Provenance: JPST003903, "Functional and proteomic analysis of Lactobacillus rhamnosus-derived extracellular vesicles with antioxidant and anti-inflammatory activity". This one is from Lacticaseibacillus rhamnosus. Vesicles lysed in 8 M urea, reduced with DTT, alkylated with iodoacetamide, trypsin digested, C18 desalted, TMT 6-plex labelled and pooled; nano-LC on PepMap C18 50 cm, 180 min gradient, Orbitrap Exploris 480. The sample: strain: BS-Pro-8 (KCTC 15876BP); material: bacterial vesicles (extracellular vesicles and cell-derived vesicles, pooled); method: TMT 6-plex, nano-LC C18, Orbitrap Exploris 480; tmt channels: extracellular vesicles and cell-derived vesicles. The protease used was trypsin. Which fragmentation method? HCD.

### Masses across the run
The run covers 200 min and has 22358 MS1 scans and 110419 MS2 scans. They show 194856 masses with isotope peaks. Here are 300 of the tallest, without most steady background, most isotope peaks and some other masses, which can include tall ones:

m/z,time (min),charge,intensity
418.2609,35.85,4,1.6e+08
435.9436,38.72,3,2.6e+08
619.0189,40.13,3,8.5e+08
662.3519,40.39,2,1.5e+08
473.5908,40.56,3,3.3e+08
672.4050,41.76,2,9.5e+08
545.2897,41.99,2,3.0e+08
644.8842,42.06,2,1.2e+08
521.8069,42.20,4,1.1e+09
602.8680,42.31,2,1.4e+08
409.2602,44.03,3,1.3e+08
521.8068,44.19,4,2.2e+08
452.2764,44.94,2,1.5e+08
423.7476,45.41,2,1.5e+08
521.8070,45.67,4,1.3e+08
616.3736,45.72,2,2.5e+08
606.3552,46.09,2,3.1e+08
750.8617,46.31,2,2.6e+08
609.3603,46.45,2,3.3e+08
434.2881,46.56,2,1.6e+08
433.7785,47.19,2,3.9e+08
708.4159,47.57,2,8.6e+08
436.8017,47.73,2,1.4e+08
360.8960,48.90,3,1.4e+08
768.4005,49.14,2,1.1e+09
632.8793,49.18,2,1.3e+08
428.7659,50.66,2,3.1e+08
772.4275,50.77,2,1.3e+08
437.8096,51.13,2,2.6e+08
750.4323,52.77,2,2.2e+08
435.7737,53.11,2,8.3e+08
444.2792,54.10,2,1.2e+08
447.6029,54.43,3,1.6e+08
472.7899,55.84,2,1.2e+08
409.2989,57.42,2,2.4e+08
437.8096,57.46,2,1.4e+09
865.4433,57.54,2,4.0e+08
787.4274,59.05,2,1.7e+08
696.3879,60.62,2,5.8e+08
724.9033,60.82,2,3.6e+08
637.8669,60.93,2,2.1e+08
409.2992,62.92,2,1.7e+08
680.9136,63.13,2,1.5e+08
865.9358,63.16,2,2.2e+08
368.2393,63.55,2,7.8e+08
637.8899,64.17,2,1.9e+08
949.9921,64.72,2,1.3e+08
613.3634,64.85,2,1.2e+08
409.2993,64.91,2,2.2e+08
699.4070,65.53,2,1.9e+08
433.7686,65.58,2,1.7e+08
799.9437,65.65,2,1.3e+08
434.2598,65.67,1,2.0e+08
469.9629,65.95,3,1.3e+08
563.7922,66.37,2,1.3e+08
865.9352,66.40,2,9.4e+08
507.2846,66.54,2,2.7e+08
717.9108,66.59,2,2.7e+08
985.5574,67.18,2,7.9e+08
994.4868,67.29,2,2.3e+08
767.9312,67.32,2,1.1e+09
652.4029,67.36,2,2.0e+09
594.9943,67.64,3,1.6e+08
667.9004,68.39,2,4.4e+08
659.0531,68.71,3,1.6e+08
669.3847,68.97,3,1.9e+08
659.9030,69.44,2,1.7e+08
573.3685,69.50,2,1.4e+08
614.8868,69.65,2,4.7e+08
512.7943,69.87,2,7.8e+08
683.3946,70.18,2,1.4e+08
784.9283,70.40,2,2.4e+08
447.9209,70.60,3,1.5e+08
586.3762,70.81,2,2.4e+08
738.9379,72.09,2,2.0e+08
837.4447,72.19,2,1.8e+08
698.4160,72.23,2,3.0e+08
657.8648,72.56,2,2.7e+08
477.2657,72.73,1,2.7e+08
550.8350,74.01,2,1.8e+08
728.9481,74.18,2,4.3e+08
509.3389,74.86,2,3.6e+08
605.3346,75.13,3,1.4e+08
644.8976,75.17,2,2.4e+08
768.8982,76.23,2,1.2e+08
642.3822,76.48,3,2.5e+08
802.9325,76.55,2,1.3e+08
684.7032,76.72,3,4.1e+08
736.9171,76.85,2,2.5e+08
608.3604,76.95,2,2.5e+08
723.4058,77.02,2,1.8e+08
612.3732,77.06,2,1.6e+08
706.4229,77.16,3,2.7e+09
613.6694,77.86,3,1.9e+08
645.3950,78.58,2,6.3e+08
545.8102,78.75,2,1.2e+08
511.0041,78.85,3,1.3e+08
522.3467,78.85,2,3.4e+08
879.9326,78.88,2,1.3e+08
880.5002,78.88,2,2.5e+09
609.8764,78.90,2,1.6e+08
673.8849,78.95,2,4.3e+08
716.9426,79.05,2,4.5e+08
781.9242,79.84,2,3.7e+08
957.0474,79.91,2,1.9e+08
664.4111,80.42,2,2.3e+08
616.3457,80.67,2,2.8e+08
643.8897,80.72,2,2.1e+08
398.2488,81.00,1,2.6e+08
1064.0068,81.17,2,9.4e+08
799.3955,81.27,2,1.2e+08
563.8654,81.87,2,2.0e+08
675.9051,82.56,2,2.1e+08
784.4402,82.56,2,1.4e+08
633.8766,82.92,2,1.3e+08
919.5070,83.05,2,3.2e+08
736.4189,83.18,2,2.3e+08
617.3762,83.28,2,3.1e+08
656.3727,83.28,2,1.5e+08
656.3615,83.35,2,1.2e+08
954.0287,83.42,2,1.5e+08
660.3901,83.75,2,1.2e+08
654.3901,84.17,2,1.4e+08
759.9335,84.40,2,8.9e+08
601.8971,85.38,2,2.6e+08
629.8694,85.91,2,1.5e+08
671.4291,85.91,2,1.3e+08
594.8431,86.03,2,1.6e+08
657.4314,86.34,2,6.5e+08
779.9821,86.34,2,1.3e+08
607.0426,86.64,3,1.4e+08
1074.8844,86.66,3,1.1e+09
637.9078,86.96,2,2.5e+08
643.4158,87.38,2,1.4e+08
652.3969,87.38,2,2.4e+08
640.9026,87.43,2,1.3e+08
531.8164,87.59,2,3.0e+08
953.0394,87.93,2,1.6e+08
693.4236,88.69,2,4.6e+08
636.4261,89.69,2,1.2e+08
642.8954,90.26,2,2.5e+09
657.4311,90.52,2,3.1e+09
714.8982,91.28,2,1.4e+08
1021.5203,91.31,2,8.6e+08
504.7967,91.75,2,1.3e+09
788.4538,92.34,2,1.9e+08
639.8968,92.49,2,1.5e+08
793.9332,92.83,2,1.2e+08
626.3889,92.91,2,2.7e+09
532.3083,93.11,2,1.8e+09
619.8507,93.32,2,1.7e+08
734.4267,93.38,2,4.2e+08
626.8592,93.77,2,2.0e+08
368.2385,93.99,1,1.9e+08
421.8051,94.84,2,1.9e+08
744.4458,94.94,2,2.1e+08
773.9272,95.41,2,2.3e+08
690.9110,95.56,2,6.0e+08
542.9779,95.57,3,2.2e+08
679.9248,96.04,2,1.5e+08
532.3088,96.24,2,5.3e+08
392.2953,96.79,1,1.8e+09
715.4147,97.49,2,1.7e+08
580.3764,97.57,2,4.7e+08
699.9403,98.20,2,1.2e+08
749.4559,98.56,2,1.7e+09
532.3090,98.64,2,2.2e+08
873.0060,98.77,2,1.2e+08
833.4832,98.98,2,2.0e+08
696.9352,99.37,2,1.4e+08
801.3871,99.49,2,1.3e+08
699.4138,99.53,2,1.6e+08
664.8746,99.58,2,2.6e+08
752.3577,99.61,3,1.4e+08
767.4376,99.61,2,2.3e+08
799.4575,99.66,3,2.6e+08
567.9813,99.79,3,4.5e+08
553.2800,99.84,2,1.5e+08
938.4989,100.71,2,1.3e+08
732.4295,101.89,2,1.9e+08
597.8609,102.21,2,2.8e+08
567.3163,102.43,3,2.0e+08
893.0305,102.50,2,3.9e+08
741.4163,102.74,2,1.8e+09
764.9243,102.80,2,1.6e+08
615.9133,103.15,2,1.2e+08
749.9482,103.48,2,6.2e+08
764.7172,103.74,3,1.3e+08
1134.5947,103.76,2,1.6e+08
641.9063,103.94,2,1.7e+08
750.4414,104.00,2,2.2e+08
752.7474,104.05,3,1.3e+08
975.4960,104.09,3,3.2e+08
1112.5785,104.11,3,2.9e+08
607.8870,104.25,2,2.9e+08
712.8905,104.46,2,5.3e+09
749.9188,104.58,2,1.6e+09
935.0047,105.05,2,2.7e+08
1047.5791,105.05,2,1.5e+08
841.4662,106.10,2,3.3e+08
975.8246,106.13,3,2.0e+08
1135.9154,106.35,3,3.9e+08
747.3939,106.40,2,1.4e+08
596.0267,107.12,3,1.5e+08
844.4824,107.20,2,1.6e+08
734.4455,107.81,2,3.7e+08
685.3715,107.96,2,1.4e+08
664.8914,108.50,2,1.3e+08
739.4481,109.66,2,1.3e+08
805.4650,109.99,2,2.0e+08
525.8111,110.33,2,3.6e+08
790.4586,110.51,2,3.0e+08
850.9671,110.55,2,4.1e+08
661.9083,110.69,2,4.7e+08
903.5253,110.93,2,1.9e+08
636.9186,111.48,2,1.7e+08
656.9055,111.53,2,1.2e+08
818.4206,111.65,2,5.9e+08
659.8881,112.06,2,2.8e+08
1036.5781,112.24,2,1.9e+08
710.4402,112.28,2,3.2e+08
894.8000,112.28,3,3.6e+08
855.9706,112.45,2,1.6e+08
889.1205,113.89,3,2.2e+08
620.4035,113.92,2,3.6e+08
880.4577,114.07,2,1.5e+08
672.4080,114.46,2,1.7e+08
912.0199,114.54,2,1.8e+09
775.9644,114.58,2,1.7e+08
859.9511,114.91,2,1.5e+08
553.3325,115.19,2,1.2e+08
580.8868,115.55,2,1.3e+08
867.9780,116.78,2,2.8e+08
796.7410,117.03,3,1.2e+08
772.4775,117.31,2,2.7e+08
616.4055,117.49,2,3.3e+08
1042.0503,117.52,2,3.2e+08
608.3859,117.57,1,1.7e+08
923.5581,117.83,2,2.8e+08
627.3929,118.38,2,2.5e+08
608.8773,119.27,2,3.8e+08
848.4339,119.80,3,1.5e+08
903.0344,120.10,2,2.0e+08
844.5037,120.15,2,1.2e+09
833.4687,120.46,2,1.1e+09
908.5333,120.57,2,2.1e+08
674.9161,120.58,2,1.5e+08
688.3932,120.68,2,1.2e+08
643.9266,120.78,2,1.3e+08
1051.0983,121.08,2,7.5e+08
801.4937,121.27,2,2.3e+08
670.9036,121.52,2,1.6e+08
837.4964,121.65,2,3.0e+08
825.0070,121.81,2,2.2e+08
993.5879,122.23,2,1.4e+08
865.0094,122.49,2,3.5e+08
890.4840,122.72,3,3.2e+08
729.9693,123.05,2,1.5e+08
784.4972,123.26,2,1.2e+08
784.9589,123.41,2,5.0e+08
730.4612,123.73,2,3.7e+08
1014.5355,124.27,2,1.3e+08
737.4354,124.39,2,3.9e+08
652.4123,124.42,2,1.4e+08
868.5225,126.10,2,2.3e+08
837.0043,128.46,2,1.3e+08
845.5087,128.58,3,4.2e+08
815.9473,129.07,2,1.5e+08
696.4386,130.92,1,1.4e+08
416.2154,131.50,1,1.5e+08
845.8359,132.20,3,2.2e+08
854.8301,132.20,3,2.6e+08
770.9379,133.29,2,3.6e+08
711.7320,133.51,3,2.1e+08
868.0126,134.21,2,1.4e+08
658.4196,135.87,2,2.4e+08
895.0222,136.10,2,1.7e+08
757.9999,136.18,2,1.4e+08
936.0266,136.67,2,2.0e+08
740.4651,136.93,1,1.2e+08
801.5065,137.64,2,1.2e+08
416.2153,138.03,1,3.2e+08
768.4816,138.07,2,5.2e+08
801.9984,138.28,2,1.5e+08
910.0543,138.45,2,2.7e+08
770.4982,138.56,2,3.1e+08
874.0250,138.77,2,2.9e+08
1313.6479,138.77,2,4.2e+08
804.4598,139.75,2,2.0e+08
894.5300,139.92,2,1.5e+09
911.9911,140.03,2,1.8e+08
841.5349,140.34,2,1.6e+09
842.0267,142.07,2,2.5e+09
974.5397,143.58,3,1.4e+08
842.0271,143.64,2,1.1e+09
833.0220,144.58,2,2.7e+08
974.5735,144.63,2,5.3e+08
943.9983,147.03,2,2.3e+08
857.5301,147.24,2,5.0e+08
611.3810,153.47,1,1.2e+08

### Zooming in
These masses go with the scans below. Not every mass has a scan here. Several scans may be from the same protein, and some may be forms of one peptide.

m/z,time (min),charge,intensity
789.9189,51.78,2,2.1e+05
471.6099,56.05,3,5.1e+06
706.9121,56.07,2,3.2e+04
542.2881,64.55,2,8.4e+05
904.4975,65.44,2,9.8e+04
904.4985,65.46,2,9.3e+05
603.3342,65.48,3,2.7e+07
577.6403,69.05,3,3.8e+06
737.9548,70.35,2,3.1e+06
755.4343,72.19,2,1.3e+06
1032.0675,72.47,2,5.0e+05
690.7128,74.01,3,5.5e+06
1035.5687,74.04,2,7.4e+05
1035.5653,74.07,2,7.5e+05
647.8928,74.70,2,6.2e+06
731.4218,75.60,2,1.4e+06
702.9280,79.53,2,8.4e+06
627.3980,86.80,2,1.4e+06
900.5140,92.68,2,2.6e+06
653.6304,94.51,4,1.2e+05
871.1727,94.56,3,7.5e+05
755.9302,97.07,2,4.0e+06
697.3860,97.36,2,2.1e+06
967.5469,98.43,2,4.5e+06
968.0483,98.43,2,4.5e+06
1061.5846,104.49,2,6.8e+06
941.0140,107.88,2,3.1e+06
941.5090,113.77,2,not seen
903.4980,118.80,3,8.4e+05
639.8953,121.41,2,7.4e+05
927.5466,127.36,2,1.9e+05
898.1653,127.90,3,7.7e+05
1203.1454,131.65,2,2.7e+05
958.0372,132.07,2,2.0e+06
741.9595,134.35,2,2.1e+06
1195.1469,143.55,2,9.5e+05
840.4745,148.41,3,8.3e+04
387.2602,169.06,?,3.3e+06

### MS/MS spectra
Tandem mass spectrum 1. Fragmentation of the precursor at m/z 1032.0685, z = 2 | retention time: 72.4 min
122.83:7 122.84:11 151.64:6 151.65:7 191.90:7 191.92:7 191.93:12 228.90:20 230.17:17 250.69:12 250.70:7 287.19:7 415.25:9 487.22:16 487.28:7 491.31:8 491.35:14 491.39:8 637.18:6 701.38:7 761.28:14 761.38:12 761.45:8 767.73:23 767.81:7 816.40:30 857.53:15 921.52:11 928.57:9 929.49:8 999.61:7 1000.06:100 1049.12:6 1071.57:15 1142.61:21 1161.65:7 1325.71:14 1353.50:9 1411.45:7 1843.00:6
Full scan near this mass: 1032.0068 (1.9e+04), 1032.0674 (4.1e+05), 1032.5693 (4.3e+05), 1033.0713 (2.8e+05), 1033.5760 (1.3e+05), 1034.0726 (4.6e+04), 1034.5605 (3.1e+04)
Peak assignments: 230.17 -> cleaved tag, 287.19 -> b1, 415.25 -> b2, 701.38 -> b5, 816.40 -> b6, 857.53 -> y6-64, 921.52 -> y6, 928.57 -> y7-64, 929.49 -> b7, 999.61 -> y8-64, 1000.06 -> precursor-64^2, 1071.57 -> b9, 1142.61 -> b10
Possible identities:
1) (+229.16)-GQSQADLAAAPVTTM(+15.99)K(+229.16) (good)

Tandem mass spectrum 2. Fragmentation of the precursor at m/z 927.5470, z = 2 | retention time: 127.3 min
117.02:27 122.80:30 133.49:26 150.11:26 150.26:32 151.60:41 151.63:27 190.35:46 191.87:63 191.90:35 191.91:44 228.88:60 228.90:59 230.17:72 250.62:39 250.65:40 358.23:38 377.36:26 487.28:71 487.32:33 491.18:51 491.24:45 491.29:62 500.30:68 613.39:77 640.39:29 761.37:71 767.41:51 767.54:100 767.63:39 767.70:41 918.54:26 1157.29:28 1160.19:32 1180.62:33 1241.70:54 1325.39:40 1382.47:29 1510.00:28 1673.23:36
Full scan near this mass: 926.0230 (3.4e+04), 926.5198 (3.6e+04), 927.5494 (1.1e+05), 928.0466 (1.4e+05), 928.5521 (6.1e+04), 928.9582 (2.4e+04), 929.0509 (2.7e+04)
Peak assignments: 230.17 -> cleaved tag, 358.23 -> b1, 500.30 -> b3, 613.39 -> b4, 640.39 -> y3, 918.54 -> precursor-18^2, 1241.70 -> y8
Possible identities:
1) (+229.16)-QAALPYLEVYTK(+229.16) (good)

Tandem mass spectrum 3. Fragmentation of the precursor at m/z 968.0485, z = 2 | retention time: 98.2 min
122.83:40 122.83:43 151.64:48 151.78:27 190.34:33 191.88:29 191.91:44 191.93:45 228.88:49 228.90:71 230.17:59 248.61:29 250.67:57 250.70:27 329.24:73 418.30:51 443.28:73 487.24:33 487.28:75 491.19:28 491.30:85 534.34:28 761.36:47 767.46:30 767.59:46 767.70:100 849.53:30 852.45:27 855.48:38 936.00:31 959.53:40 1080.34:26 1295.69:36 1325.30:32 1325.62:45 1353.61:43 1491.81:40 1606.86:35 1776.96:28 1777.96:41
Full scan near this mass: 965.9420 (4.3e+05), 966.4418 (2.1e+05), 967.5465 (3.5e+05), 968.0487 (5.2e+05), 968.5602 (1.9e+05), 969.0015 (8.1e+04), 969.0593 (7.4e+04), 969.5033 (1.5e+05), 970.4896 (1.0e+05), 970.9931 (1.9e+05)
Peak assignments: 230.17 -> cleaved tag, 329.24 -> b1, 443.28 -> b2, 534.34 -> y3, 849.53 -> y6, 855.48 -> b6, 1295.69 -> y10, 1491.81 -> y12
Possible identities:
1) (+229.16)-VNPVTDETTTLTGK(+229.16) isolated at M+1 (good)

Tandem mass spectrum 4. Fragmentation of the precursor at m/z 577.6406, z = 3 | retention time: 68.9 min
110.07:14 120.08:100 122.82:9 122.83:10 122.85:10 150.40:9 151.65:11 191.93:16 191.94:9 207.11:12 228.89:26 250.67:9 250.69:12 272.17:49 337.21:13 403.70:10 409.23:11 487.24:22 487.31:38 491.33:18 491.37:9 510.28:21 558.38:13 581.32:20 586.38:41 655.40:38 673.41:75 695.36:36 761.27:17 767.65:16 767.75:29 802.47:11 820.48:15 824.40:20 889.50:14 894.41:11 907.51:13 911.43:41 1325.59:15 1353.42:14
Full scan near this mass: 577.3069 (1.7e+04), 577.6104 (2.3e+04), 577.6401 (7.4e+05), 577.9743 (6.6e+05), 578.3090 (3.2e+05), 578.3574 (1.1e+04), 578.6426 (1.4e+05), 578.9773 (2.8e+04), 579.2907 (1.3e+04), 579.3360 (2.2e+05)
Peak assignments: 110.07 -> immonium H, 120.08 -> immonium F, 272.17 -> y2, 403.70 -> y7-18^2, 409.23 -> y3, 487.31 -> b3, 510.28 -> y4, 558.38 -> a4, 581.32 -> y5, 586.38 -> b4, 655.40 -> b5-18, 673.41 -> b5, 695.36 -> y6, 802.47 -> b6-18, 820.48 -> b6, 824.40 -> y7, 889.50 -> b7-18, 894.41 -> y8-17, 907.51 -> b7, 911.43 -> y8
Possible identities:
1) (+229.16)-LSGVSFSENATHPR (firm)

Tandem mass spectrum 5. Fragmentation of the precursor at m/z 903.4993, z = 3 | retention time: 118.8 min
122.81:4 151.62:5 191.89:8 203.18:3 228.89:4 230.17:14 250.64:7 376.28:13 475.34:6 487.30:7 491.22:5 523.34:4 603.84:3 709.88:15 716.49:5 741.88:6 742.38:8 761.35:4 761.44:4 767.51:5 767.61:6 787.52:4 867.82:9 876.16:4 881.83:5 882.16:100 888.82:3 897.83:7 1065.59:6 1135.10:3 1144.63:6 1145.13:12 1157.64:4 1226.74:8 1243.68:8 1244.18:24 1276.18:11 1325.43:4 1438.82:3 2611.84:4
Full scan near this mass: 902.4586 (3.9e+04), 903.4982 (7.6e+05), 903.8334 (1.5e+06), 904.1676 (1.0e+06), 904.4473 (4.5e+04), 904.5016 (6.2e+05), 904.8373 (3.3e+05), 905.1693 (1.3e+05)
Peak assignments: 230.17 -> cleaved tag, 376.28 -> y1, 475.34 -> y2, 716.49 -> y5, 741.88 -> b11^2, 742.38 -> b11^2 M+1, 787.52 -> y6, 882.16 -> precursor-64^3, 897.83 -> precursor-17^3, 1065.59 -> y17^2, 1226.74 -> y9, 1438.82 -> y11
Possible identities:
1) (+229.16)-TM(+15.99)TAYTTVRPDLYYAGAIVK(+229.16) (good)

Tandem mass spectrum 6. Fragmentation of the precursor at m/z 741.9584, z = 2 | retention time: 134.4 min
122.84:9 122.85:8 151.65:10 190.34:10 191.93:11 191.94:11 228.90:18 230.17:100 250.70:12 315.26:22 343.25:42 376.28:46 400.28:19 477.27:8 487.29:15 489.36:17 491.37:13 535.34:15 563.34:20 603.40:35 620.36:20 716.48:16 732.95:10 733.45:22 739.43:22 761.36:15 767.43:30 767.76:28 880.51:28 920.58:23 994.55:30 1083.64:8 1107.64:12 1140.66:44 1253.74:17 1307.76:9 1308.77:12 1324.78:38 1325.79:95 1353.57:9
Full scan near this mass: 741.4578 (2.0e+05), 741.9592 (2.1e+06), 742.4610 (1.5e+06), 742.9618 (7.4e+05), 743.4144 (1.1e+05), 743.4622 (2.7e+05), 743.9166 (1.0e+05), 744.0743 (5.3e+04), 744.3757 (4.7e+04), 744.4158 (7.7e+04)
Peak assignments: 230.17 -> cleaved tag, 315.26 -> a1, 343.25 -> b1, 376.28 -> y1, 400.28 -> b2, 489.36 -> y2, 535.34 -> a3, 563.34 -> b3, 603.40 -> y3, 620.36 -> b4, 716.48 -> y4, 732.95 -> precursor-18^2, 733.45 -> precursor-17^2, 739.43 -> a5, 767.43 -> b5, 880.51 -> b6, 920.58 -> y6, 994.55 -> b7, 1083.64 -> y7, 1107.64 -> b8, 1140.66 -> y8
Possible identities:
1) (+229.16)-LGYGFINIK(+229.16) (firm)

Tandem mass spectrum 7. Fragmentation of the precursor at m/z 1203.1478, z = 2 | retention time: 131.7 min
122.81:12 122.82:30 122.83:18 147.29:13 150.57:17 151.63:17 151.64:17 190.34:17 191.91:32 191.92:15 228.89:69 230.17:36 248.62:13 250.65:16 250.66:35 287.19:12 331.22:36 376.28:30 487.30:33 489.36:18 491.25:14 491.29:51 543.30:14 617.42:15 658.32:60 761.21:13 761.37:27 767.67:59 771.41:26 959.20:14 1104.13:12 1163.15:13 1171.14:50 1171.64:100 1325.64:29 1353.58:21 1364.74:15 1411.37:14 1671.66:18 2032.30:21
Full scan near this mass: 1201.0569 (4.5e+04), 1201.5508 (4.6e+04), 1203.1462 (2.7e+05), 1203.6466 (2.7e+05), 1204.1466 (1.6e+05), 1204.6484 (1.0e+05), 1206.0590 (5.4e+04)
Peak assignments: 230.17 -> cleaved tag, 331.22 -> b1, 376.28 -> y1, 489.36 -> y2, 543.30 -> b3, 617.42 -> y3, 658.32 -> b4, 771.41 -> b5, 1171.14 -> precursor-64^2, 1171.64 -> precursor-64^2 M+1
Possible identities:
1) (+229.16)-TPDDLPEFNQAM(+15.99)LAQLK(+229.16) (good)

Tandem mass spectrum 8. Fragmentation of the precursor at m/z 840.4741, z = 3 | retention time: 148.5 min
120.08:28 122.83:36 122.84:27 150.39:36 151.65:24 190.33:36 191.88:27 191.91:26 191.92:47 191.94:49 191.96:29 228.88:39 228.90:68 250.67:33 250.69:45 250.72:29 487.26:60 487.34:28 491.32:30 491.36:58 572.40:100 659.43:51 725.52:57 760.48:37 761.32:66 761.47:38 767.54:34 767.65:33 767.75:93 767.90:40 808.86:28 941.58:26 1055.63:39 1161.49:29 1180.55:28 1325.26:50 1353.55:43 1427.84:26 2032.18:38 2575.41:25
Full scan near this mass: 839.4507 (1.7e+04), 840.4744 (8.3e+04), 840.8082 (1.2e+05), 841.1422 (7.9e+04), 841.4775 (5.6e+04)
Peak assignments: 120.08 -> immonium F, 572.40 -> y3, 659.43 -> y4, 725.52 -> b5, 760.48 -> y5, 941.58 -> b7, 1055.63 -> b8
Possible identities:
1) (+229.16)-IAVLVTDNFEDAELTSPVK(+229.16) (good)

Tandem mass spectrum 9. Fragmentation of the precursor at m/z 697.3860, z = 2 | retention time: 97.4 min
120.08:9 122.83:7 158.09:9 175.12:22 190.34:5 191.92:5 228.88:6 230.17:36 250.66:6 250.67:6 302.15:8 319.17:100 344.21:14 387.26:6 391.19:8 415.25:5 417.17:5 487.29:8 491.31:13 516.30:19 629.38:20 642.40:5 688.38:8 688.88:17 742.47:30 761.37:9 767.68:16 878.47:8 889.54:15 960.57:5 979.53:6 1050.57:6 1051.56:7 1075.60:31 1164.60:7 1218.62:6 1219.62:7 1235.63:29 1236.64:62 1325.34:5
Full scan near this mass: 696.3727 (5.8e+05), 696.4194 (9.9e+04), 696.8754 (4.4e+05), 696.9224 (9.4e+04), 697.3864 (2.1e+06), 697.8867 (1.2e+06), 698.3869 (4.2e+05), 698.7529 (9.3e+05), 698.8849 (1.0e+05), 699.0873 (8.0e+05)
Peak assignments: 120.08 -> immonium F, 158.09 -> y1-17, 175.12 -> y1, 230.17 -> cleaved tag, 302.15 -> y3-17, 319.17 -> y3, 344.21 -> b1, 387.26 -> a2, 415.25 -> b2, 417.17 -> y4-17, 516.30 -> b3, 629.38 -> b4, 688.38 -> precursor-18^2, 688.88 -> precursor-17^2, 742.47 -> b5, 878.47 -> y8, 889.54 -> b6, 960.57 -> b7, 979.53 -> y9, 1075.60 -> b8
Possible identities:
1) (+229.16)-NATLLFADGSR (firm)

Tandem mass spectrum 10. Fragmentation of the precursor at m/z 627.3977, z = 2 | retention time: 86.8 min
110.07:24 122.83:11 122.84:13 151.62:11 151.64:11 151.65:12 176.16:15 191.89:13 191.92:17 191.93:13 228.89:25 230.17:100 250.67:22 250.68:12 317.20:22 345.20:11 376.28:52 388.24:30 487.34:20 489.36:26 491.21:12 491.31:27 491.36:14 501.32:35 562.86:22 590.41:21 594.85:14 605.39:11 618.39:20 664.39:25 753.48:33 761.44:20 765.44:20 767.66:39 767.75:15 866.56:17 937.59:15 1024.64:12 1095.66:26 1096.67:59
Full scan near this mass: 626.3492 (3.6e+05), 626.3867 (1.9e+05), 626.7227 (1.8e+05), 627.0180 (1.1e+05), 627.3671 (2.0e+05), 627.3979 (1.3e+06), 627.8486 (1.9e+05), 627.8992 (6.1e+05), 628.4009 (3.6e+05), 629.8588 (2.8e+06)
Peak assignments: 230.17 -> cleaved tag, 317.20 -> b1, 376.28 -> y1, 388.24 -> b2, 489.36 -> y2, 501.32 -> b3, 590.41 -> y3, 618.39 -> precursor-18^2, 664.39 -> b4, 753.48 -> y4, 765.44 -> b5, 866.56 -> y5, 937.59 -> y6
Possible identities:
1) (+229.16)-SAIYTLK(+229.16) (firm)

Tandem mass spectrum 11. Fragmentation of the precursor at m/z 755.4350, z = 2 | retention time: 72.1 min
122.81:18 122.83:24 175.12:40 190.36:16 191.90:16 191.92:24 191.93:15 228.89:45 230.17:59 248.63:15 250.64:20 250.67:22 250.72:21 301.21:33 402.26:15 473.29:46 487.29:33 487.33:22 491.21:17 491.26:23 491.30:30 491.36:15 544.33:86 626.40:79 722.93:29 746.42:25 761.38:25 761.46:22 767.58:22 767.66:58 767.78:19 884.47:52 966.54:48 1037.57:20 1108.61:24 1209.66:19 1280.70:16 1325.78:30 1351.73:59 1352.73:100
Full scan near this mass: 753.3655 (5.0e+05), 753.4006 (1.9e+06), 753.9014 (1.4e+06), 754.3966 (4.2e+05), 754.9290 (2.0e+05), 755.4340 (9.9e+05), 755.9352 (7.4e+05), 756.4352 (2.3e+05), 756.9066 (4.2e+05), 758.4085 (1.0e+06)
Peak assignments: 175.12 -> y1, 230.17 -> cleaved tag, 301.21 -> b1, 402.26 -> b2, 473.29 -> b3, 544.33 -> b4, 626.40 -> y6, 746.42 -> precursor-18^2, 884.47 -> b7, 966.54 -> y9, 1037.57 -> y10, 1108.61 -> y11, 1209.66 -> y12
Possible identities:
1) (+229.16)-ATAAPNEPGALIR (firm)

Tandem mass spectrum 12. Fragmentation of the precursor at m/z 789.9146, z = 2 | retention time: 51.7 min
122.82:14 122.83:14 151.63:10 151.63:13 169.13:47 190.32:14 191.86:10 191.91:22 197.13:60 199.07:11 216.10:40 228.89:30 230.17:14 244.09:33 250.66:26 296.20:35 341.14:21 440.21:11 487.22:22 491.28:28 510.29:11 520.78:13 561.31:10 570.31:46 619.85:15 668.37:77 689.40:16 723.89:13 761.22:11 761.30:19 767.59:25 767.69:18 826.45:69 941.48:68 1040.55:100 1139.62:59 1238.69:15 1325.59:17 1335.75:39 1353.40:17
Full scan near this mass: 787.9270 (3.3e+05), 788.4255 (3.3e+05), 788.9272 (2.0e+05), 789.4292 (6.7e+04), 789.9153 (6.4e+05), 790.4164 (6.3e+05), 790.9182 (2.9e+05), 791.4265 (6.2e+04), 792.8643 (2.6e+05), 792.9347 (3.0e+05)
Peak assignments: 169.13 -> internal PV-28, 197.13 -> internal PV, 216.10 -> a2, 244.09 -> b2, 296.20 -> internal PVV, 341.14 -> b3, 440.21 -> b4, 510.29 -> internal PVVVD, 520.78 -> y9^2, 561.31 -> y10-18^2, 570.31 -> y10^2, 619.85 -> y11^2, 668.37 -> y12^2, 689.40 -> y6, 723.89 -> y13-18^2, 826.45 -> y7, 941.48 -> y8, 1040.55 -> y9, 1139.62 -> y10, 1238.69 -> y11, 1335.75 -> y12
Possible identities:
1) NEPVVVDHNLVTSR (firm)

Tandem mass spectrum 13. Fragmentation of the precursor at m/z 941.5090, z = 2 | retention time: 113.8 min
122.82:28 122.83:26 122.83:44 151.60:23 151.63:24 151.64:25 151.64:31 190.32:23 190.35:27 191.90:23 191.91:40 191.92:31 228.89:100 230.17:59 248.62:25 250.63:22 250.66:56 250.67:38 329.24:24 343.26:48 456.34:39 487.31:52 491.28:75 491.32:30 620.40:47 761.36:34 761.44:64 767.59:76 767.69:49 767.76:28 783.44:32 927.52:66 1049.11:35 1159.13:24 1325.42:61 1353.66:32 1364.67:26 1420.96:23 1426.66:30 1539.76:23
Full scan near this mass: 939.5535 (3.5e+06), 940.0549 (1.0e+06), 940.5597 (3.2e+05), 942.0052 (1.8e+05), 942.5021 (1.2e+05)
Peak assignments: 230.17 -> cleaved tag, 343.26 -> b1, 456.34 -> b2, 783.44 -> b5, 927.52 -> y6, 1426.66 -> y11, 1539.76 -> y12
Possible identities:
1) (+229.16)-IIPDDGN(+0.98)AYGPYK(+229.16) (tentative)

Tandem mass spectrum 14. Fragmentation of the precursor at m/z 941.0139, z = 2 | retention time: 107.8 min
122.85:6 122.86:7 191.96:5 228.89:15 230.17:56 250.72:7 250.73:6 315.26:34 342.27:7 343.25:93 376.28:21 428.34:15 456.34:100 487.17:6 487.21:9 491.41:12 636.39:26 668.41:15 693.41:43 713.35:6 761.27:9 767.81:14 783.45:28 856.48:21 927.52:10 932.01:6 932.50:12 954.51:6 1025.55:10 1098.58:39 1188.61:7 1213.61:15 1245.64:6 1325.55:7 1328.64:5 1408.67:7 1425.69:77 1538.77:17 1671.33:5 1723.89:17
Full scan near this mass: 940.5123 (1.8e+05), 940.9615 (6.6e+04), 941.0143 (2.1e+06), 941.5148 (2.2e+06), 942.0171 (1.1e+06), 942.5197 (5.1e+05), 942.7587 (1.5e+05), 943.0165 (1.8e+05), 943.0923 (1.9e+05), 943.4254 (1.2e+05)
Peak assignments: 230.17 -> cleaved tag, 315.26 -> a1, 343.25 -> b1, 376.28 -> y1, 428.34 -> a2, 456.34 -> b2, 636.39 -> y3, 668.41 -> b4, 693.41 -> y4, 713.35 -> y11^2, 783.45 -> b5, 856.48 -> y5, 927.52 -> y6, 932.01 -> precursor-18^2, 932.50 -> precursor-17^2, 954.51 -> b7, 1025.55 -> b8, 1098.58 -> y8, 1188.61 -> b9, 1213.61 -> y9, 1245.64 -> b10, 1328.64 -> y10, 1408.67 -> y11-17, 1425.69 -> y11, 1538.77 -> y12
Possible identities:
1) (+229.16)-IIPDDGNAYGPYK(+229.16) (firm)

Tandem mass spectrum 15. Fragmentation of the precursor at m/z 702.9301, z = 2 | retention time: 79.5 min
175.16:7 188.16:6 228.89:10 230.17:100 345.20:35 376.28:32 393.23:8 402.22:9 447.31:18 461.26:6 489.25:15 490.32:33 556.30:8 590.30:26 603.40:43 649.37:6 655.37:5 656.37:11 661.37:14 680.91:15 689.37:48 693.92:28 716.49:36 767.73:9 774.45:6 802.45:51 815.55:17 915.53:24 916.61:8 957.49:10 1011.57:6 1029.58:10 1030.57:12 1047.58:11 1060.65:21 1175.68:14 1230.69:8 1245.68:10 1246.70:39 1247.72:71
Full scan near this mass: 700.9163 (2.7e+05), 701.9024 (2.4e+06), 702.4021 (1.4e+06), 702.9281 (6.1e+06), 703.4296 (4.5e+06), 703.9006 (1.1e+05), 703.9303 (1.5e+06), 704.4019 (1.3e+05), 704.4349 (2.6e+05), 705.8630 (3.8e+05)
Peak assignments: 230.17 -> cleaved tag, 345.20 -> b1, 376.28 -> y1, 402.22 -> b2, 461.26 -> a3, 489.25 -> b3, 490.32 -> y2, 590.30 -> b4, 603.40 -> y3, 661.37 -> a5, 689.37 -> b5, 693.92 -> precursor-18^2, 716.49 -> y4, 774.45 -> a6, 802.45 -> b6, 815.55 -> y5, 915.53 -> b7, 916.61 -> y6, 1011.57 -> b8-18, 1029.58 -> b8, 1060.65 -> y8
Possible identities:
1) (+229.16)-DGSTVILNK(+229.16) (firm)

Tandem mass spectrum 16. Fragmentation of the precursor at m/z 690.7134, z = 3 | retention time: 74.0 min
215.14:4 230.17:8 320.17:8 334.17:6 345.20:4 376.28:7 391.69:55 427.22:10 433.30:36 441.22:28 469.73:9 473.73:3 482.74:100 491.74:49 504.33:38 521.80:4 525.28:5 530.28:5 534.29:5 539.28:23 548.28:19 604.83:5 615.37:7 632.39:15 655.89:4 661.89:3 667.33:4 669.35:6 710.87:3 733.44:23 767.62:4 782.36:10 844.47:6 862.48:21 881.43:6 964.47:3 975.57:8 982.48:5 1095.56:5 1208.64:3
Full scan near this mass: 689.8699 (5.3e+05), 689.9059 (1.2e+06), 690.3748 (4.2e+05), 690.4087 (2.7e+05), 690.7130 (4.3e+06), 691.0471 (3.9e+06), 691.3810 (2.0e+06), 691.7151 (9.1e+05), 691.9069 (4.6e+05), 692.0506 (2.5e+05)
Peak assignments: 215.14 -> internal TL, 230.17 -> cleaved tag, 334.17 -> b4^2, 345.20 -> b1, 376.28 -> y1, 391.69 -> b5^2, 433.30 -> y2, 441.22 -> b6^2, 482.74 -> b7-18^2, 491.74 -> b7^2, 504.33 -> y3, 530.28 -> b3, 539.28 -> b8-18^2, 548.28 -> b8^2, 604.83 -> b9^2, 615.37 -> y4-17, 632.39 -> y4, 667.33 -> b4, 669.35 -> b10^2, 710.87 -> b11-18^2, 733.44 -> y5, 782.36 -> b5, 844.47 -> y6-18, 862.48 -> y6, 881.43 -> b6, 964.47 -> b7-18, 975.57 -> y7, 982.48 -> b7, 1095.56 -> b8, 1208.64 -> b9
Possible identities:
1) (+229.16)-DQGHDVTLIETQAGK(+229.16) (firm)

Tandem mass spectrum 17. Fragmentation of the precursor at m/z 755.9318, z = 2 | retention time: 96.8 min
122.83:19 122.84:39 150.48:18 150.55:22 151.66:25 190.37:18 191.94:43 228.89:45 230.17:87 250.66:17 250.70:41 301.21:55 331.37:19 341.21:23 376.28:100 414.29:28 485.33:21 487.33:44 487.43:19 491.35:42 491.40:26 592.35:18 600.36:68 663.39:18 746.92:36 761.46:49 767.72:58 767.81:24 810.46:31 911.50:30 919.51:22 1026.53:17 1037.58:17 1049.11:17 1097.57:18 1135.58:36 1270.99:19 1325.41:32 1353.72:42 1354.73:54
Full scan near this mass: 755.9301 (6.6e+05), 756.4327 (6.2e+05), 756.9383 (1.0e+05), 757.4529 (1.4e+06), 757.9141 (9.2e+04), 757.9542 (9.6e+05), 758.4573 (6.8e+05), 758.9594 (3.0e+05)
Peak assignments: 230.17 -> cleaved tag, 301.21 -> b1, 376.28 -> y1, 414.29 -> b2, 485.33 -> b3, 592.35 -> y3, 600.36 -> b4, 663.39 -> y4, 746.92 -> precursor-18^2, 810.46 -> y5, 911.50 -> y6, 919.51 -> b7, 1026.53 -> y7, 1097.57 -> y8, 1135.58 -> b9
Possible identities:
1) (+229.16)-ALADTFATDK(+229.16) (firm)

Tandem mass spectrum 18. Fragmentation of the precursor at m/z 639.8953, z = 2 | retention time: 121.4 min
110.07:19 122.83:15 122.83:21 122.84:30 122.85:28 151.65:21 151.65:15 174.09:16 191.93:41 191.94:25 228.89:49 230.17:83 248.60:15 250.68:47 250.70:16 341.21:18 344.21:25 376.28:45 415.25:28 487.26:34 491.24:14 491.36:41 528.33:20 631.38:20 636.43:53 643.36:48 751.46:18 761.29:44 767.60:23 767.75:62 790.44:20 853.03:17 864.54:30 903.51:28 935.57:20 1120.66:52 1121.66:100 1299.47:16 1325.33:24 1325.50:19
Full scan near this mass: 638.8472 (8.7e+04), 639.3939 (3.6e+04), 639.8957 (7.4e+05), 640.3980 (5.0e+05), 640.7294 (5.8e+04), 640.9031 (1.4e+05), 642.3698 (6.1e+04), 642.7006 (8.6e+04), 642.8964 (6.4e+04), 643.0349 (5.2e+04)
Peak assignments: 230.17 -> cleaved tag, 344.21 -> b1, 376.28 -> y1, 415.25 -> b2, 528.33 -> b3, 631.38 -> precursor-17^2, 636.43 -> y3, 643.36 -> b4, 751.46 -> y4, 790.44 -> b5, 864.54 -> y5, 903.51 -> b6, 935.57 -> y6
Possible identities:
1) (+229.16)-NALDFLK(+229.16) (firm)

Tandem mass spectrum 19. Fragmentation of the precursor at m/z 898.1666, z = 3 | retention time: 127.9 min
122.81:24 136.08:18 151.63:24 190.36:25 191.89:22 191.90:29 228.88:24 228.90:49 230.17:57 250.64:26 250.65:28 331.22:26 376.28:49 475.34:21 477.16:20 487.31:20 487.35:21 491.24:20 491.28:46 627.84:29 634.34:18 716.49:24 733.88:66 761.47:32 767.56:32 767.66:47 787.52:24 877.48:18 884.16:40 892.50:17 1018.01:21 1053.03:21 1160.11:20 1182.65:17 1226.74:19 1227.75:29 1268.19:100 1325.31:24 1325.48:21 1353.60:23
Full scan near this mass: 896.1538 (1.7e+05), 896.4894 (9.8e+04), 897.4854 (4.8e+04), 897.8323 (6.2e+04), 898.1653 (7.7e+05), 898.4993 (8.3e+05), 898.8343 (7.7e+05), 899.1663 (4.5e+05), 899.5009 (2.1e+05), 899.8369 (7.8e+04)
Relative to scan 5, the neutral mass is about 16.00 Da lighter. Shared peaks include that scan's y1, y2, y5, y6 and y9. Moved by the same mass, divided by the ion's charge: that scan's b11^2 to 733.88.
Peak assignments: 136.08 -> immonium Y, 230.17 -> cleaved tag, 331.22 -> b1, 376.28 -> y1, 475.34 -> y2, 627.84 -> b9^2, 634.34 -> b4, 716.49 -> y5, 733.88 -> b11^2, 787.52 -> y6, 892.50 -> precursor-17^3, 1053.03 -> b17^2, 1226.74 -> y9
Possible identities:
1) (+229.16)-TMTAYTTVRPDLYYAGAIVK(+229.16) (good)

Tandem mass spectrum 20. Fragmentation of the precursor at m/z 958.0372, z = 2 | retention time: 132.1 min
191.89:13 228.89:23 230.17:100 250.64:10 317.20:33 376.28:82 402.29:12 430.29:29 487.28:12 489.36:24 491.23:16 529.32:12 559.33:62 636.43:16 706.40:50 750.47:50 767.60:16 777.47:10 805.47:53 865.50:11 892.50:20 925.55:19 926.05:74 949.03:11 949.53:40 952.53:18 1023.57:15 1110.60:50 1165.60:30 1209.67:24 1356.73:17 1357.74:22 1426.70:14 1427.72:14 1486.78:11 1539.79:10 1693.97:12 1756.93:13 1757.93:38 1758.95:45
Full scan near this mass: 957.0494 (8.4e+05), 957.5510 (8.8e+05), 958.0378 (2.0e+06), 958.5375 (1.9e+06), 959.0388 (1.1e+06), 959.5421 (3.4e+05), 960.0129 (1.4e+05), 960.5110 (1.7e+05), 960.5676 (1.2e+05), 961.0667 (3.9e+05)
Peak assignments: 230.17 -> cleaved tag, 317.20 -> b1, 376.28 -> y1, 402.29 -> a2, 430.29 -> b2, 489.36 -> y2, 559.33 -> b3, 636.43 -> y3, 706.40 -> b4, 750.47 -> y4, 777.47 -> a5, 805.47 -> b5, 865.50 -> y5, 892.50 -> b6, 949.03 -> precursor-18^2, 949.53 -> precursor-17^2, 952.53 -> y6, 1023.57 -> y7, 1110.60 -> y8, 1165.60 -> b9, 1209.67 -> y9, 1356.73 -> y10, 1357.74 -> y10 M+1, 1426.70 -> b11, 1539.79 -> b12
Possible identities:
1) (+229.16)-SLEFVSASDNFIK(+229.16) (firm)

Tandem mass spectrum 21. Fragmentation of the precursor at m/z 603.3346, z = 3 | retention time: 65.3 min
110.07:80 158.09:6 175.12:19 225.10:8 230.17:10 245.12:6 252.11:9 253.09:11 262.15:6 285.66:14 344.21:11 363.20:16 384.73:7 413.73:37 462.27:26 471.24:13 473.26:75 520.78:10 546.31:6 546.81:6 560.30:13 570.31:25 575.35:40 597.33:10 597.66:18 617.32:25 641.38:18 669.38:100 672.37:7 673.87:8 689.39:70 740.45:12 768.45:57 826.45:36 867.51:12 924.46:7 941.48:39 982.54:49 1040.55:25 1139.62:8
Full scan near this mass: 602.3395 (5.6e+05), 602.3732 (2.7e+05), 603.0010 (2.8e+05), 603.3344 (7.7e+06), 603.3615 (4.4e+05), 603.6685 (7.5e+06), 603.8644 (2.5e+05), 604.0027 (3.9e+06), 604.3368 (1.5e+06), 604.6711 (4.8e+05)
Compared with scan 12, this peptide measures about 229.17 Da heavier. The peaks in common include scan 12's y6, y7, y8, y9, y9^2 and y10. Shifted by that mass: that scan's b2 to 473.26, b3 to 570.31, b4 to 669.38.
Peak assignments: 110.07 -> immonium H, 158.09 -> y1-17, 175.12 -> y1, 225.10 -> internal DH-28, 230.17 -> cleaved tag, 245.12 -> y2-17, 252.11 -> internal HN, 253.09 -> internal DH, 262.15 -> y2, 344.21 -> b1, 363.20 -> y3, 413.73 -> y7^2, 462.27 -> y4, 471.24 -> y8^2, 473.26 -> b2, 520.78 -> y9^2, 560.30 -> b8^2, 570.31 -> b3, 575.35 -> y5, 597.33 -> precursor-18^3, 597.66 -> precursor-17^3, 617.32 -> b9^2, 641.38 -> a4, 669.38 -> b4, 672.37 -> y6-17, 673.87 -> b10^2, 689.39 -> y6, 740.45 -> a5, 768.45 -> b5, 826.45 -> y7, 867.51 -> b6, 924.46 -> y8-17, 941.48 -> y8, 982.54 -> b7, 1040.55 -> y9, 1139.62 -> y10
Possible identities:
1) (+229.16)-NEPVVVDHNLVTSR (firm)

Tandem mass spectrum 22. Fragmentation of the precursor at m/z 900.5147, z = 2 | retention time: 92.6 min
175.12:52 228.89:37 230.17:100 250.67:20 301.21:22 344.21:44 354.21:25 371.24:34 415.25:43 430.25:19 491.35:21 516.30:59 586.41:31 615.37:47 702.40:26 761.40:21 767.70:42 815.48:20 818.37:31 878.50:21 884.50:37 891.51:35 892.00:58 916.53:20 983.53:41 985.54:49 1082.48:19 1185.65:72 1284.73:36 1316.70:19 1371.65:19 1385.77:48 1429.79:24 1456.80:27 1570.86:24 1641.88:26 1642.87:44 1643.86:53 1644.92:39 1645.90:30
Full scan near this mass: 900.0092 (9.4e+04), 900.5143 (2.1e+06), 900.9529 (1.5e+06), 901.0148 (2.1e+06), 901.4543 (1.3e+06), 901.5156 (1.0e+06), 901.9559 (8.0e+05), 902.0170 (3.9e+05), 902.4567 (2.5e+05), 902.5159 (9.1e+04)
Peak assignments: 175.12 -> y1, 230.17 -> cleaved tag, 344.21 -> b1, 354.21 -> y3-17, 371.24 -> y3, 415.25 -> b2, 516.30 -> b3, 615.37 -> b4, 702.40 -> b5, 815.48 -> b6, 884.50 -> y9, 891.51 -> precursor-18^2, 892.00 -> precursor-17^2, 916.53 -> b7, 985.54 -> y10, 1185.65 -> y12, 1284.73 -> y13, 1316.70 -> b12, 1385.77 -> y14, 1429.79 -> b13, 1456.80 -> y15
Possible identities:
1) (+229.16)-NATVSITGATGNIPVR (firm)
Likely also present: (+229.16)-AETGDDTYQFVAVR (2+), giving 430.25 -> b2, 818.37 -> b6, 983.53 -> y8, 1082.48 -> b8, 1371.65 -> y12

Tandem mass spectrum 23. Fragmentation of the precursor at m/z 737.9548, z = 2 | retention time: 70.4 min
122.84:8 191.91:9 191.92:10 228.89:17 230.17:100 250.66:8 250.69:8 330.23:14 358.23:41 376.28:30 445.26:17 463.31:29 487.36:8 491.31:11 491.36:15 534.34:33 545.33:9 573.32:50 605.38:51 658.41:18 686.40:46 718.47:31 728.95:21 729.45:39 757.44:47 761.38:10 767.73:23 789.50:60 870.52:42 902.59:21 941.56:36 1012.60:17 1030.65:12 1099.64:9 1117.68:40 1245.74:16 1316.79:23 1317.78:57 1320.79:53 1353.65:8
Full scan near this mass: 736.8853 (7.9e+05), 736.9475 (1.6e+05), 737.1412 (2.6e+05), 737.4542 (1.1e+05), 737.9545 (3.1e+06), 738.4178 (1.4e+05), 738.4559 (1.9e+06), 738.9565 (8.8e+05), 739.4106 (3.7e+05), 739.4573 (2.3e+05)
Peak assignments: 230.17 -> cleaved tag, 330.23 -> a1, 358.23 -> b1, 376.28 -> y1, 445.26 -> b2, 463.31 -> y2, 534.34 -> y3, 545.33 -> a3, 573.32 -> b3, 605.38 -> y4, 658.41 -> a4, 686.40 -> b4, 718.47 -> y5, 728.95 -> precursor-18^2, 729.45 -> precursor-17^2, 757.44 -> b5, 789.50 -> y6, 870.52 -> b6, 902.59 -> y7, 941.56 -> b7, 1012.60 -> b8, 1030.65 -> y8, 1099.64 -> b9, 1117.68 -> y9
Possible identities:
1) (+229.16)-QSQIALAASK(+229.16) (firm)

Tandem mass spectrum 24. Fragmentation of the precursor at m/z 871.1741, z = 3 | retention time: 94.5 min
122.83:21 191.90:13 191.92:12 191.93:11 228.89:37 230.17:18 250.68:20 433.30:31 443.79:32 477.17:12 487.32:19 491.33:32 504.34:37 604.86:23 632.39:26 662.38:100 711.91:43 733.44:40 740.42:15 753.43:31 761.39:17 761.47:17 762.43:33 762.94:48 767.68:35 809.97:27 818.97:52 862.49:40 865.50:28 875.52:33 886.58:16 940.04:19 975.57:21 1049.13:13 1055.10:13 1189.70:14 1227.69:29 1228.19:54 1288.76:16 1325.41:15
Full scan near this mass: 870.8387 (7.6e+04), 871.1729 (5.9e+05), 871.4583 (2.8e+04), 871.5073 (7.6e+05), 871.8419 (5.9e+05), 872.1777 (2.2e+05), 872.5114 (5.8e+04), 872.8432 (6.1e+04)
Relative to scan 16, this peptide measures about 541.38 Da heavier. Shared peaks include that scan's y2, y3, y4, y5, y6 and y7. Shifted by that mass, divided by the ion's charge: that scan's b1 to 886.58 (b4 here), b4^2 to 604.86 (b7^2 here), b5^2 to 662.38 (b8^2 here), b6^2 to 711.91 (b9^2 here), b7^2 to 762.43 (b10^2 here).
Peak assignments: 230.17 -> cleaved tag, 433.30 -> y2, 443.79 -> b4^2, 504.34 -> y3, 604.86 -> b7^2, 632.39 -> y4, 662.38 -> b8^2, 711.91 -> b9^2, 733.44 -> y5, 753.43 -> b10-18^2, 762.43 -> b10^2, 762.94 -> b10^2 M+1, 809.97 -> b11-18^2, 818.97 -> b11^2, 862.49 -> y6, 865.50 -> precursor-17^3, 875.52 -> b12^2, 886.58 -> b4, 940.04 -> b13^2, 975.57 -> y7, 1189.70 -> y9, 1288.76 -> y10
Possible identities:
1) (+229.16)-ALK(+229.16)DQGHDVTLIETQAGK(+229.16) (firm)

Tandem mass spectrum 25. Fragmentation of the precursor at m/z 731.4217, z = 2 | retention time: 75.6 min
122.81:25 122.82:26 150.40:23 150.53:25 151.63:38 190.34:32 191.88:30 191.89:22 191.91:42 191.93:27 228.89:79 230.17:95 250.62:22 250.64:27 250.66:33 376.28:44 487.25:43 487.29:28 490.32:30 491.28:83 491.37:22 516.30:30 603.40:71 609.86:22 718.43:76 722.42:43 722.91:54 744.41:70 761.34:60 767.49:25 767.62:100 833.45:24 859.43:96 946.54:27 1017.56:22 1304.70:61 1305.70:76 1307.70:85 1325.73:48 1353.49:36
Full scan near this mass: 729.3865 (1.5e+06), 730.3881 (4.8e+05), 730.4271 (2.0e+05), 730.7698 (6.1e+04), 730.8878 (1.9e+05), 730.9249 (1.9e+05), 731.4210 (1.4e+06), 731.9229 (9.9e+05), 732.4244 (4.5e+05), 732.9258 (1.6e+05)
Peak assignments: 230.17 -> cleaved tag, 376.28 -> y1, 490.32 -> y2, 516.30 -> b3, 603.40 -> y3, 718.43 -> y4, 722.42 -> precursor-18^2, 722.91 -> precursor-17^2, 744.41 -> b5, 833.45 -> y5, 859.43 -> b6, 946.54 -> y6
Possible identities:
1) (+229.16)-SQALDDLNK(+229.16) (firm)

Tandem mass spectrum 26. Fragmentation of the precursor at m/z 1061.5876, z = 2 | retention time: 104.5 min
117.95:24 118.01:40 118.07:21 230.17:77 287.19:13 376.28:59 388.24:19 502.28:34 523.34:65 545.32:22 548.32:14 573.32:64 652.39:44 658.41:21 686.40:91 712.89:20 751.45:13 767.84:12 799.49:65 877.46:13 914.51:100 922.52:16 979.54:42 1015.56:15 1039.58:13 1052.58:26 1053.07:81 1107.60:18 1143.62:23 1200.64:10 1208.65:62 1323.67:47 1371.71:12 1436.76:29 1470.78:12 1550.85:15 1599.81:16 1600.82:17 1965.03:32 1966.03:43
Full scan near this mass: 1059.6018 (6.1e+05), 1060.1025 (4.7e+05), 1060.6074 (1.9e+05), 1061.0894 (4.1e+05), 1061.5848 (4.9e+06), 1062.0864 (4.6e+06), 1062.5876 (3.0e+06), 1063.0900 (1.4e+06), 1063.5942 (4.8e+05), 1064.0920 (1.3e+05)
Peak assignments: 230.17 -> cleaved tag, 287.19 -> b1, 376.28 -> y1, 388.24 -> b2, 502.28 -> b3, 523.34 -> y2, 545.32 -> a4, 573.32 -> b4, 652.39 -> y3, 658.41 -> a5, 686.40 -> b5, 751.45 -> y4, 799.49 -> b6, 914.51 -> b7, 922.52 -> y6, 979.54 -> y7, 1015.56 -> b8, 1052.58 -> precursor-18^2, 1053.07 -> precursor-17^2, 1107.60 -> y8, 1143.62 -> b9, 1200.64 -> b10, 1208.65 -> y9, 1323.67 -> y10, 1371.71 -> b12, 1436.76 -> y11, 1470.78 -> b13, 1599.81 -> b14, 1600.82 -> b14 M+1
Possible identities:
1) (+229.16)-GTNALIDTQGGNVEFK(+229.16) (firm)

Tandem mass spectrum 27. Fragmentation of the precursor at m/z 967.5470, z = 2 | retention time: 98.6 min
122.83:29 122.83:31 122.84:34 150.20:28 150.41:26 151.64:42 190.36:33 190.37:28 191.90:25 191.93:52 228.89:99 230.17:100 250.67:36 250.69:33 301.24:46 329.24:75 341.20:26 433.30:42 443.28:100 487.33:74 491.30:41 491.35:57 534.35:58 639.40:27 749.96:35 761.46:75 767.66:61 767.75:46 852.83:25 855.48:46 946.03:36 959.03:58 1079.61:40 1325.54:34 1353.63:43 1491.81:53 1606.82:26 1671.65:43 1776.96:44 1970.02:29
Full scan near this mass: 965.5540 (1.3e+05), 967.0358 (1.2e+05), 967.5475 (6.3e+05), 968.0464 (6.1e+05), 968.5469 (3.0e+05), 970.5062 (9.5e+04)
Peak assignments: 230.17 -> cleaved tag, 301.24 -> a1, 329.24 -> b1, 433.30 -> y2, 443.28 -> b2, 534.35 -> y3, 639.40 -> b4, 855.48 -> b6, 959.03 -> precursor-17^2, 1079.61 -> y8, 1491.81 -> y12
Possible identities:
1) (+229.16)-VNPVTDETTTLTGK(+229.16) (good)

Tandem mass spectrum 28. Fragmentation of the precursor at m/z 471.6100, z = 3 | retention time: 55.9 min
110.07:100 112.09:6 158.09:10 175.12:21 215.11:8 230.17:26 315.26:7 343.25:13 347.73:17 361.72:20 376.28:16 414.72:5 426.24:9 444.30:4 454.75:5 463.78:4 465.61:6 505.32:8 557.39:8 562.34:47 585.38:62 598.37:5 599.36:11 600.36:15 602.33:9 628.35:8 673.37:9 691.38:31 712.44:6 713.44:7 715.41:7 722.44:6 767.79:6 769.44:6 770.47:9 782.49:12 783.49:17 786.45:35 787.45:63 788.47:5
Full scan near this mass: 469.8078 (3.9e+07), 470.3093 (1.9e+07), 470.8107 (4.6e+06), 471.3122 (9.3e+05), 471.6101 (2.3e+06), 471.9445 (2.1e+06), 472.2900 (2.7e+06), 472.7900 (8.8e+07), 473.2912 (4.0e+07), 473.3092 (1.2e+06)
Peak assignments: 110.07 -> immonium H, 230.17 -> cleaved tag, 315.26 -> a1, 343.25 -> b1, 361.72 -> b4^2, 376.28 -> y1, 414.72 -> y5^2, 426.24 -> b5^2, 444.30 -> a2, 454.75 -> b6^2, 465.61 -> precursor-18^3, 505.32 -> y2, 557.39 -> a3, 562.34 -> y3, 585.38 -> b3, 673.37 -> y4-18, 691.38 -> y4, 722.44 -> b4
Possible identities:
1) (+229.16)-LELHEGEK(+229.16) (firm)

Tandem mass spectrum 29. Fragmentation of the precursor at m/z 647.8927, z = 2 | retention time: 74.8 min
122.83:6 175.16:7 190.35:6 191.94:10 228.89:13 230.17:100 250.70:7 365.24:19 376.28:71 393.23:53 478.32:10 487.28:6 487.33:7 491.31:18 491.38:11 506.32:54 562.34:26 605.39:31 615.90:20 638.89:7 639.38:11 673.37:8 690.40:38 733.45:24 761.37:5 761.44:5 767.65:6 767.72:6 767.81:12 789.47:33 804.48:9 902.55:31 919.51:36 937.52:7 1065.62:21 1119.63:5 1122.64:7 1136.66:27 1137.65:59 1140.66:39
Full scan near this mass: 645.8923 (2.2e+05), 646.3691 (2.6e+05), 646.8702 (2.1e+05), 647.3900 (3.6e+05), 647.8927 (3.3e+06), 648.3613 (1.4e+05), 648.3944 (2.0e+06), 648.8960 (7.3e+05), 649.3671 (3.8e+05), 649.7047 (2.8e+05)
Peak assignments: 230.17 -> cleaved tag, 365.24 -> a1, 376.28 -> y1, 393.23 -> b1, 478.32 -> a2, 491.31 -> y2, 506.32 -> b2, 562.34 -> y3, 605.39 -> b3, 638.89 -> precursor-18^2, 639.38 -> precursor-17^2, 673.37 -> y4-17, 690.40 -> y4, 733.45 -> b4, 789.47 -> y5, 804.48 -> b5, 902.55 -> y6, 919.51 -> b6
Possible identities:
1) (+229.16)-YLVQADK(+229.16) (firm)

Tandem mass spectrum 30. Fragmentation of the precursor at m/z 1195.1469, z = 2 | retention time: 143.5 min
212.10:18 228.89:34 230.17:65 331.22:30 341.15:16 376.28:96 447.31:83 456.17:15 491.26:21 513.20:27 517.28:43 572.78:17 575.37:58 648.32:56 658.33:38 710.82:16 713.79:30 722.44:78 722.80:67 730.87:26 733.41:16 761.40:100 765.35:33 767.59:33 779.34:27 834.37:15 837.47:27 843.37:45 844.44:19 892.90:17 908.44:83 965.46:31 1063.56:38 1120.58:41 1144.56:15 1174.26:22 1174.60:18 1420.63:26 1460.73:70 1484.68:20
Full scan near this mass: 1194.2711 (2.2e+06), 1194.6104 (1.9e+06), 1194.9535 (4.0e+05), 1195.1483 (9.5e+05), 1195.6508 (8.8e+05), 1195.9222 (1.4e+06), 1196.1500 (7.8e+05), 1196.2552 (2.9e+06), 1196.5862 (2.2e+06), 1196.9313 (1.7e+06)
Relative to scan 7, the neutral mass is about 16.00 Da lighter. Recurring here: that scan's b1, b4 and y1.
Peak assignments: 230.17 -> cleaved tag, 331.22 -> b1, 376.28 -> y1, 658.33 -> b4, 1144.56 -> b8
Possible identities:
1) (+229.16)-TPDDLPEFNQAMLAQLK(+229.16) (good)

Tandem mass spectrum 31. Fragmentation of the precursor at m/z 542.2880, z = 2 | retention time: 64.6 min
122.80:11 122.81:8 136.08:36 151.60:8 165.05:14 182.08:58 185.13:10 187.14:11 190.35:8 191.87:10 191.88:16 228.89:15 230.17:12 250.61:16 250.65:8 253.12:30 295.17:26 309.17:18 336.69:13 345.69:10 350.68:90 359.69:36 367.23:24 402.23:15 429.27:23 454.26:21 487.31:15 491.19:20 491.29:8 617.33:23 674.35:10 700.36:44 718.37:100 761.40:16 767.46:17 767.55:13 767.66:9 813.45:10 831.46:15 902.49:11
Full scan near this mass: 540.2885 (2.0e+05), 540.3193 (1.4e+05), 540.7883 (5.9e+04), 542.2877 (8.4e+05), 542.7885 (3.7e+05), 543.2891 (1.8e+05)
Peak assignments: 136.08 -> immonium Y, 182.08 -> y1, 185.13 -> internal IA, 230.17 -> cleaved tag, 253.12 -> y2, 350.68 -> b4-18^2, 359.69 -> b4^2, 367.23 -> b1, 454.26 -> b2, 617.33 -> b3, 700.36 -> b4-18, 718.37 -> b4, 813.45 -> b5-18, 831.46 -> b5, 902.49 -> b6
Possible identities:
1) (+229.16)-HSYTIAY (good)

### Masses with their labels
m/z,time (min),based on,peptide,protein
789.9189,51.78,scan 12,NEPVVVDHNLVTSR,Glutamine amidotransferase (A0A0E3CLE4)
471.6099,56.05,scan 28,(+229.16)-LELHEGEK(+229.16),Uncharacterized protein (A0A7Y7QHZ9)
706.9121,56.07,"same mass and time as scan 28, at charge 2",(+229.16)-LELHEGEK(+229.16),Uncharacterized protein (A0A7Y7QHZ9)
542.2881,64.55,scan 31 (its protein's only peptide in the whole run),(+229.16)-HSYTIAY,Uncharacterized protein (A0A0E3CN90) (rests on one peptide)
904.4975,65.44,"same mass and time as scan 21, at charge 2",(+229.16)-NEPVVVDHNLVTSR,Glutamine amidotransferase (A0A0E3CLE4)
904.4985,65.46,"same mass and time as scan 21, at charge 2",(+229.16)-NEPVVVDHNLVTSR,Glutamine amidotransferase (A0A0E3CLE4)
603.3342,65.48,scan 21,(+229.16)-NEPVVVDHNLVTSR,Glutamine amidotransferase (A0A0E3CLE4)
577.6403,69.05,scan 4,(+229.16)-LSGVSFSENATHPR,Uncharacterized protein (A0A7Y7QHZ9)
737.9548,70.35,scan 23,(+229.16)-QSQIALAASK(+229.16),Peptidase (A0AAP8LV00)
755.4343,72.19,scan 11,(+229.16)-ATAAPNEPGALIR,ADP-ribosylglycohydrolase family protein (A0AB74IGN9)
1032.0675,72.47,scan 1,(+229.16)-GQSQADLAAAPVTTM(+15.99)K(+229.16),ADP-ribosylglycohydrolase family protein (A0AB74IGN9)
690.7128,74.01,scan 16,(+229.16)-DQGHDVTLIETQAGK(+229.16),Glutamine amidotransferase (A0A0E3CLE4)
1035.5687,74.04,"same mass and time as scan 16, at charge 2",(+229.16)-DQGHDVTLIETQAGK(+229.16),Glutamine amidotransferase (A0A0E3CLE4)
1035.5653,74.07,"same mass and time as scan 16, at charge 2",(+229.16)-DQGHDVTLIETQAGK(+229.16),Glutamine amidotransferase (A0A0E3CLE4)
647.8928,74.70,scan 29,(+229.16)-YLVQADK(+229.16),Peptidase (A0AAP8LV00)
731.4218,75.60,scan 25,(+229.16)-SQALDDLNK(+229.16),Peptidase (A0AAP8LV00)
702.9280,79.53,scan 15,(+229.16)-DGSTVILNK(+229.16),Peptidase (A0AAP8LV00)
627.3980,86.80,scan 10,(+229.16)-SAIYTLK(+229.16),Peptidase (A0AAP8LV00)
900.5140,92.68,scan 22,(+229.16)-NATVSITGATGNIPVR,Peptidase (A0AAP8LV00)
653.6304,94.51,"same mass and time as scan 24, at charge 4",(+229.16)-ALK(+229.16)DQGHDVTLIETQAGK(+229.16),Glutamine amidotransferase (A0A0E3CLE4)
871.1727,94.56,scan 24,(+229.16)-ALK(+229.16)DQGHDVTLIETQAGK(+229.16),Glutamine amidotransferase (A0A0E3CLE4)
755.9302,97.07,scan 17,(+229.16)-ALADTFATDK(+229.16),Peptidase (A0AAP8LV00)
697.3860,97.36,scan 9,(+229.16)-NATLLFADGSR,Uncharacterized protein (A0A7Y7QHZ9)
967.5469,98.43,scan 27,(+229.16)-VNPVTDETTTLTGK(+229.16),Peptidase (A0AAP8LV00)
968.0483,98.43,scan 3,(+229.16)-VNPVTDETTTLTGK(+229.16) isolated at M+1,Peptidase (A0AAP8LV00)
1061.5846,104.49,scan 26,(+229.16)-GTNALIDTQGGNVEFK(+229.16),Peptidase (A0AAP8LV00)
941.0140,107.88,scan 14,(+229.16)-IIPDDGNAYGPYK(+229.16),Peptidase (A0AAP8LV00)
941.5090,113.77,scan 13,(+229.16)-IIPDDGN(+0.98)AYGPYK(+229.16) (only a guess),"Peptidase (A0AAP8LV00), if the peptide is right"
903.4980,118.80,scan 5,(+229.16)-TM(+15.99)TAYTTVRPDLYYAGAIVK(+229.16),Glutamine amidotransferase (A0A0E3CLE4)
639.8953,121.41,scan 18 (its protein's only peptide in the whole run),(+229.16)-NALDFLK(+229.16),LacI family DNA-binding transcriptional regulator (A0A508Z028) (rests on one peptide)
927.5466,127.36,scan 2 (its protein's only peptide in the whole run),(+229.16)-QAALPYLEVYTK(+229.16),Phosphoesterase (A0A807RRJ3) (rests on one peptide)
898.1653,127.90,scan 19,(+229.16)-TMTAYTTVRPDLYYAGAIVK(+229.16),Glutamine amidotransferase (A0A0E3CLE4)
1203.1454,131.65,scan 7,(+229.16)-TPDDLPEFNQAM(+15.99)LAQLK(+229.16),Glutamine amidotransferase (A0A0E3CLE4)
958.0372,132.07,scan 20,(+229.16)-SLEFVSASDNFIK(+229.16),Peptidase (A0AAP8LV00)
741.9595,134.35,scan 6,(+229.16)-LGYGFINIK(+229.16),Peptidase (A0AAP8LV00)
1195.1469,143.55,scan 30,(+229.16)-TPDDLPEFNQAMLAQLK(+229.16),Glutamine amidotransferase (A0A0E3CLE4)
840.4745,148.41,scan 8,(+229.16)-IAVLVTDNFEDAELTSPVK(+229.16),Glutamine amidotransferase (A0A0E3CLE4)
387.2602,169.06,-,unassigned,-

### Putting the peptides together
- Scans 1 and 11: 2 peptides of ADP-ribosylglycohydrolase family protein (E6L36_13460, A0AB74IGN9). These scans cover residues 27-42 and 113-125 of its 312 residues.
- Scans 3, 6, 10, 14, 15, 17, 20, 22, 23, 25, 26, 27 and 29: 12 peptides of Peptidase (CYJ91_13780, A0AAP8LV00). These scans cover residues 433-457, 481-496, 521-529, 633-652, 676-712, 742-748, 855-864 and 988-996 of its 1546 residues. Scan 13 may belong here too.
- Scans 4, 9 and 28: 3 peptides of Uncharacterized protein (E6L36_09280, A0A7Y7QHZ9). These scans cover residues 3-35 of its 101 residues.
- Scans 5, 7, 8, 12, 16, 19, 21, 24 and 30: 6 peptides of Glutamine amidotransferase (BWR10_00090, A0A0E3CLE4). These scans cover residues 4-40 and 118-168 of its 168 residues.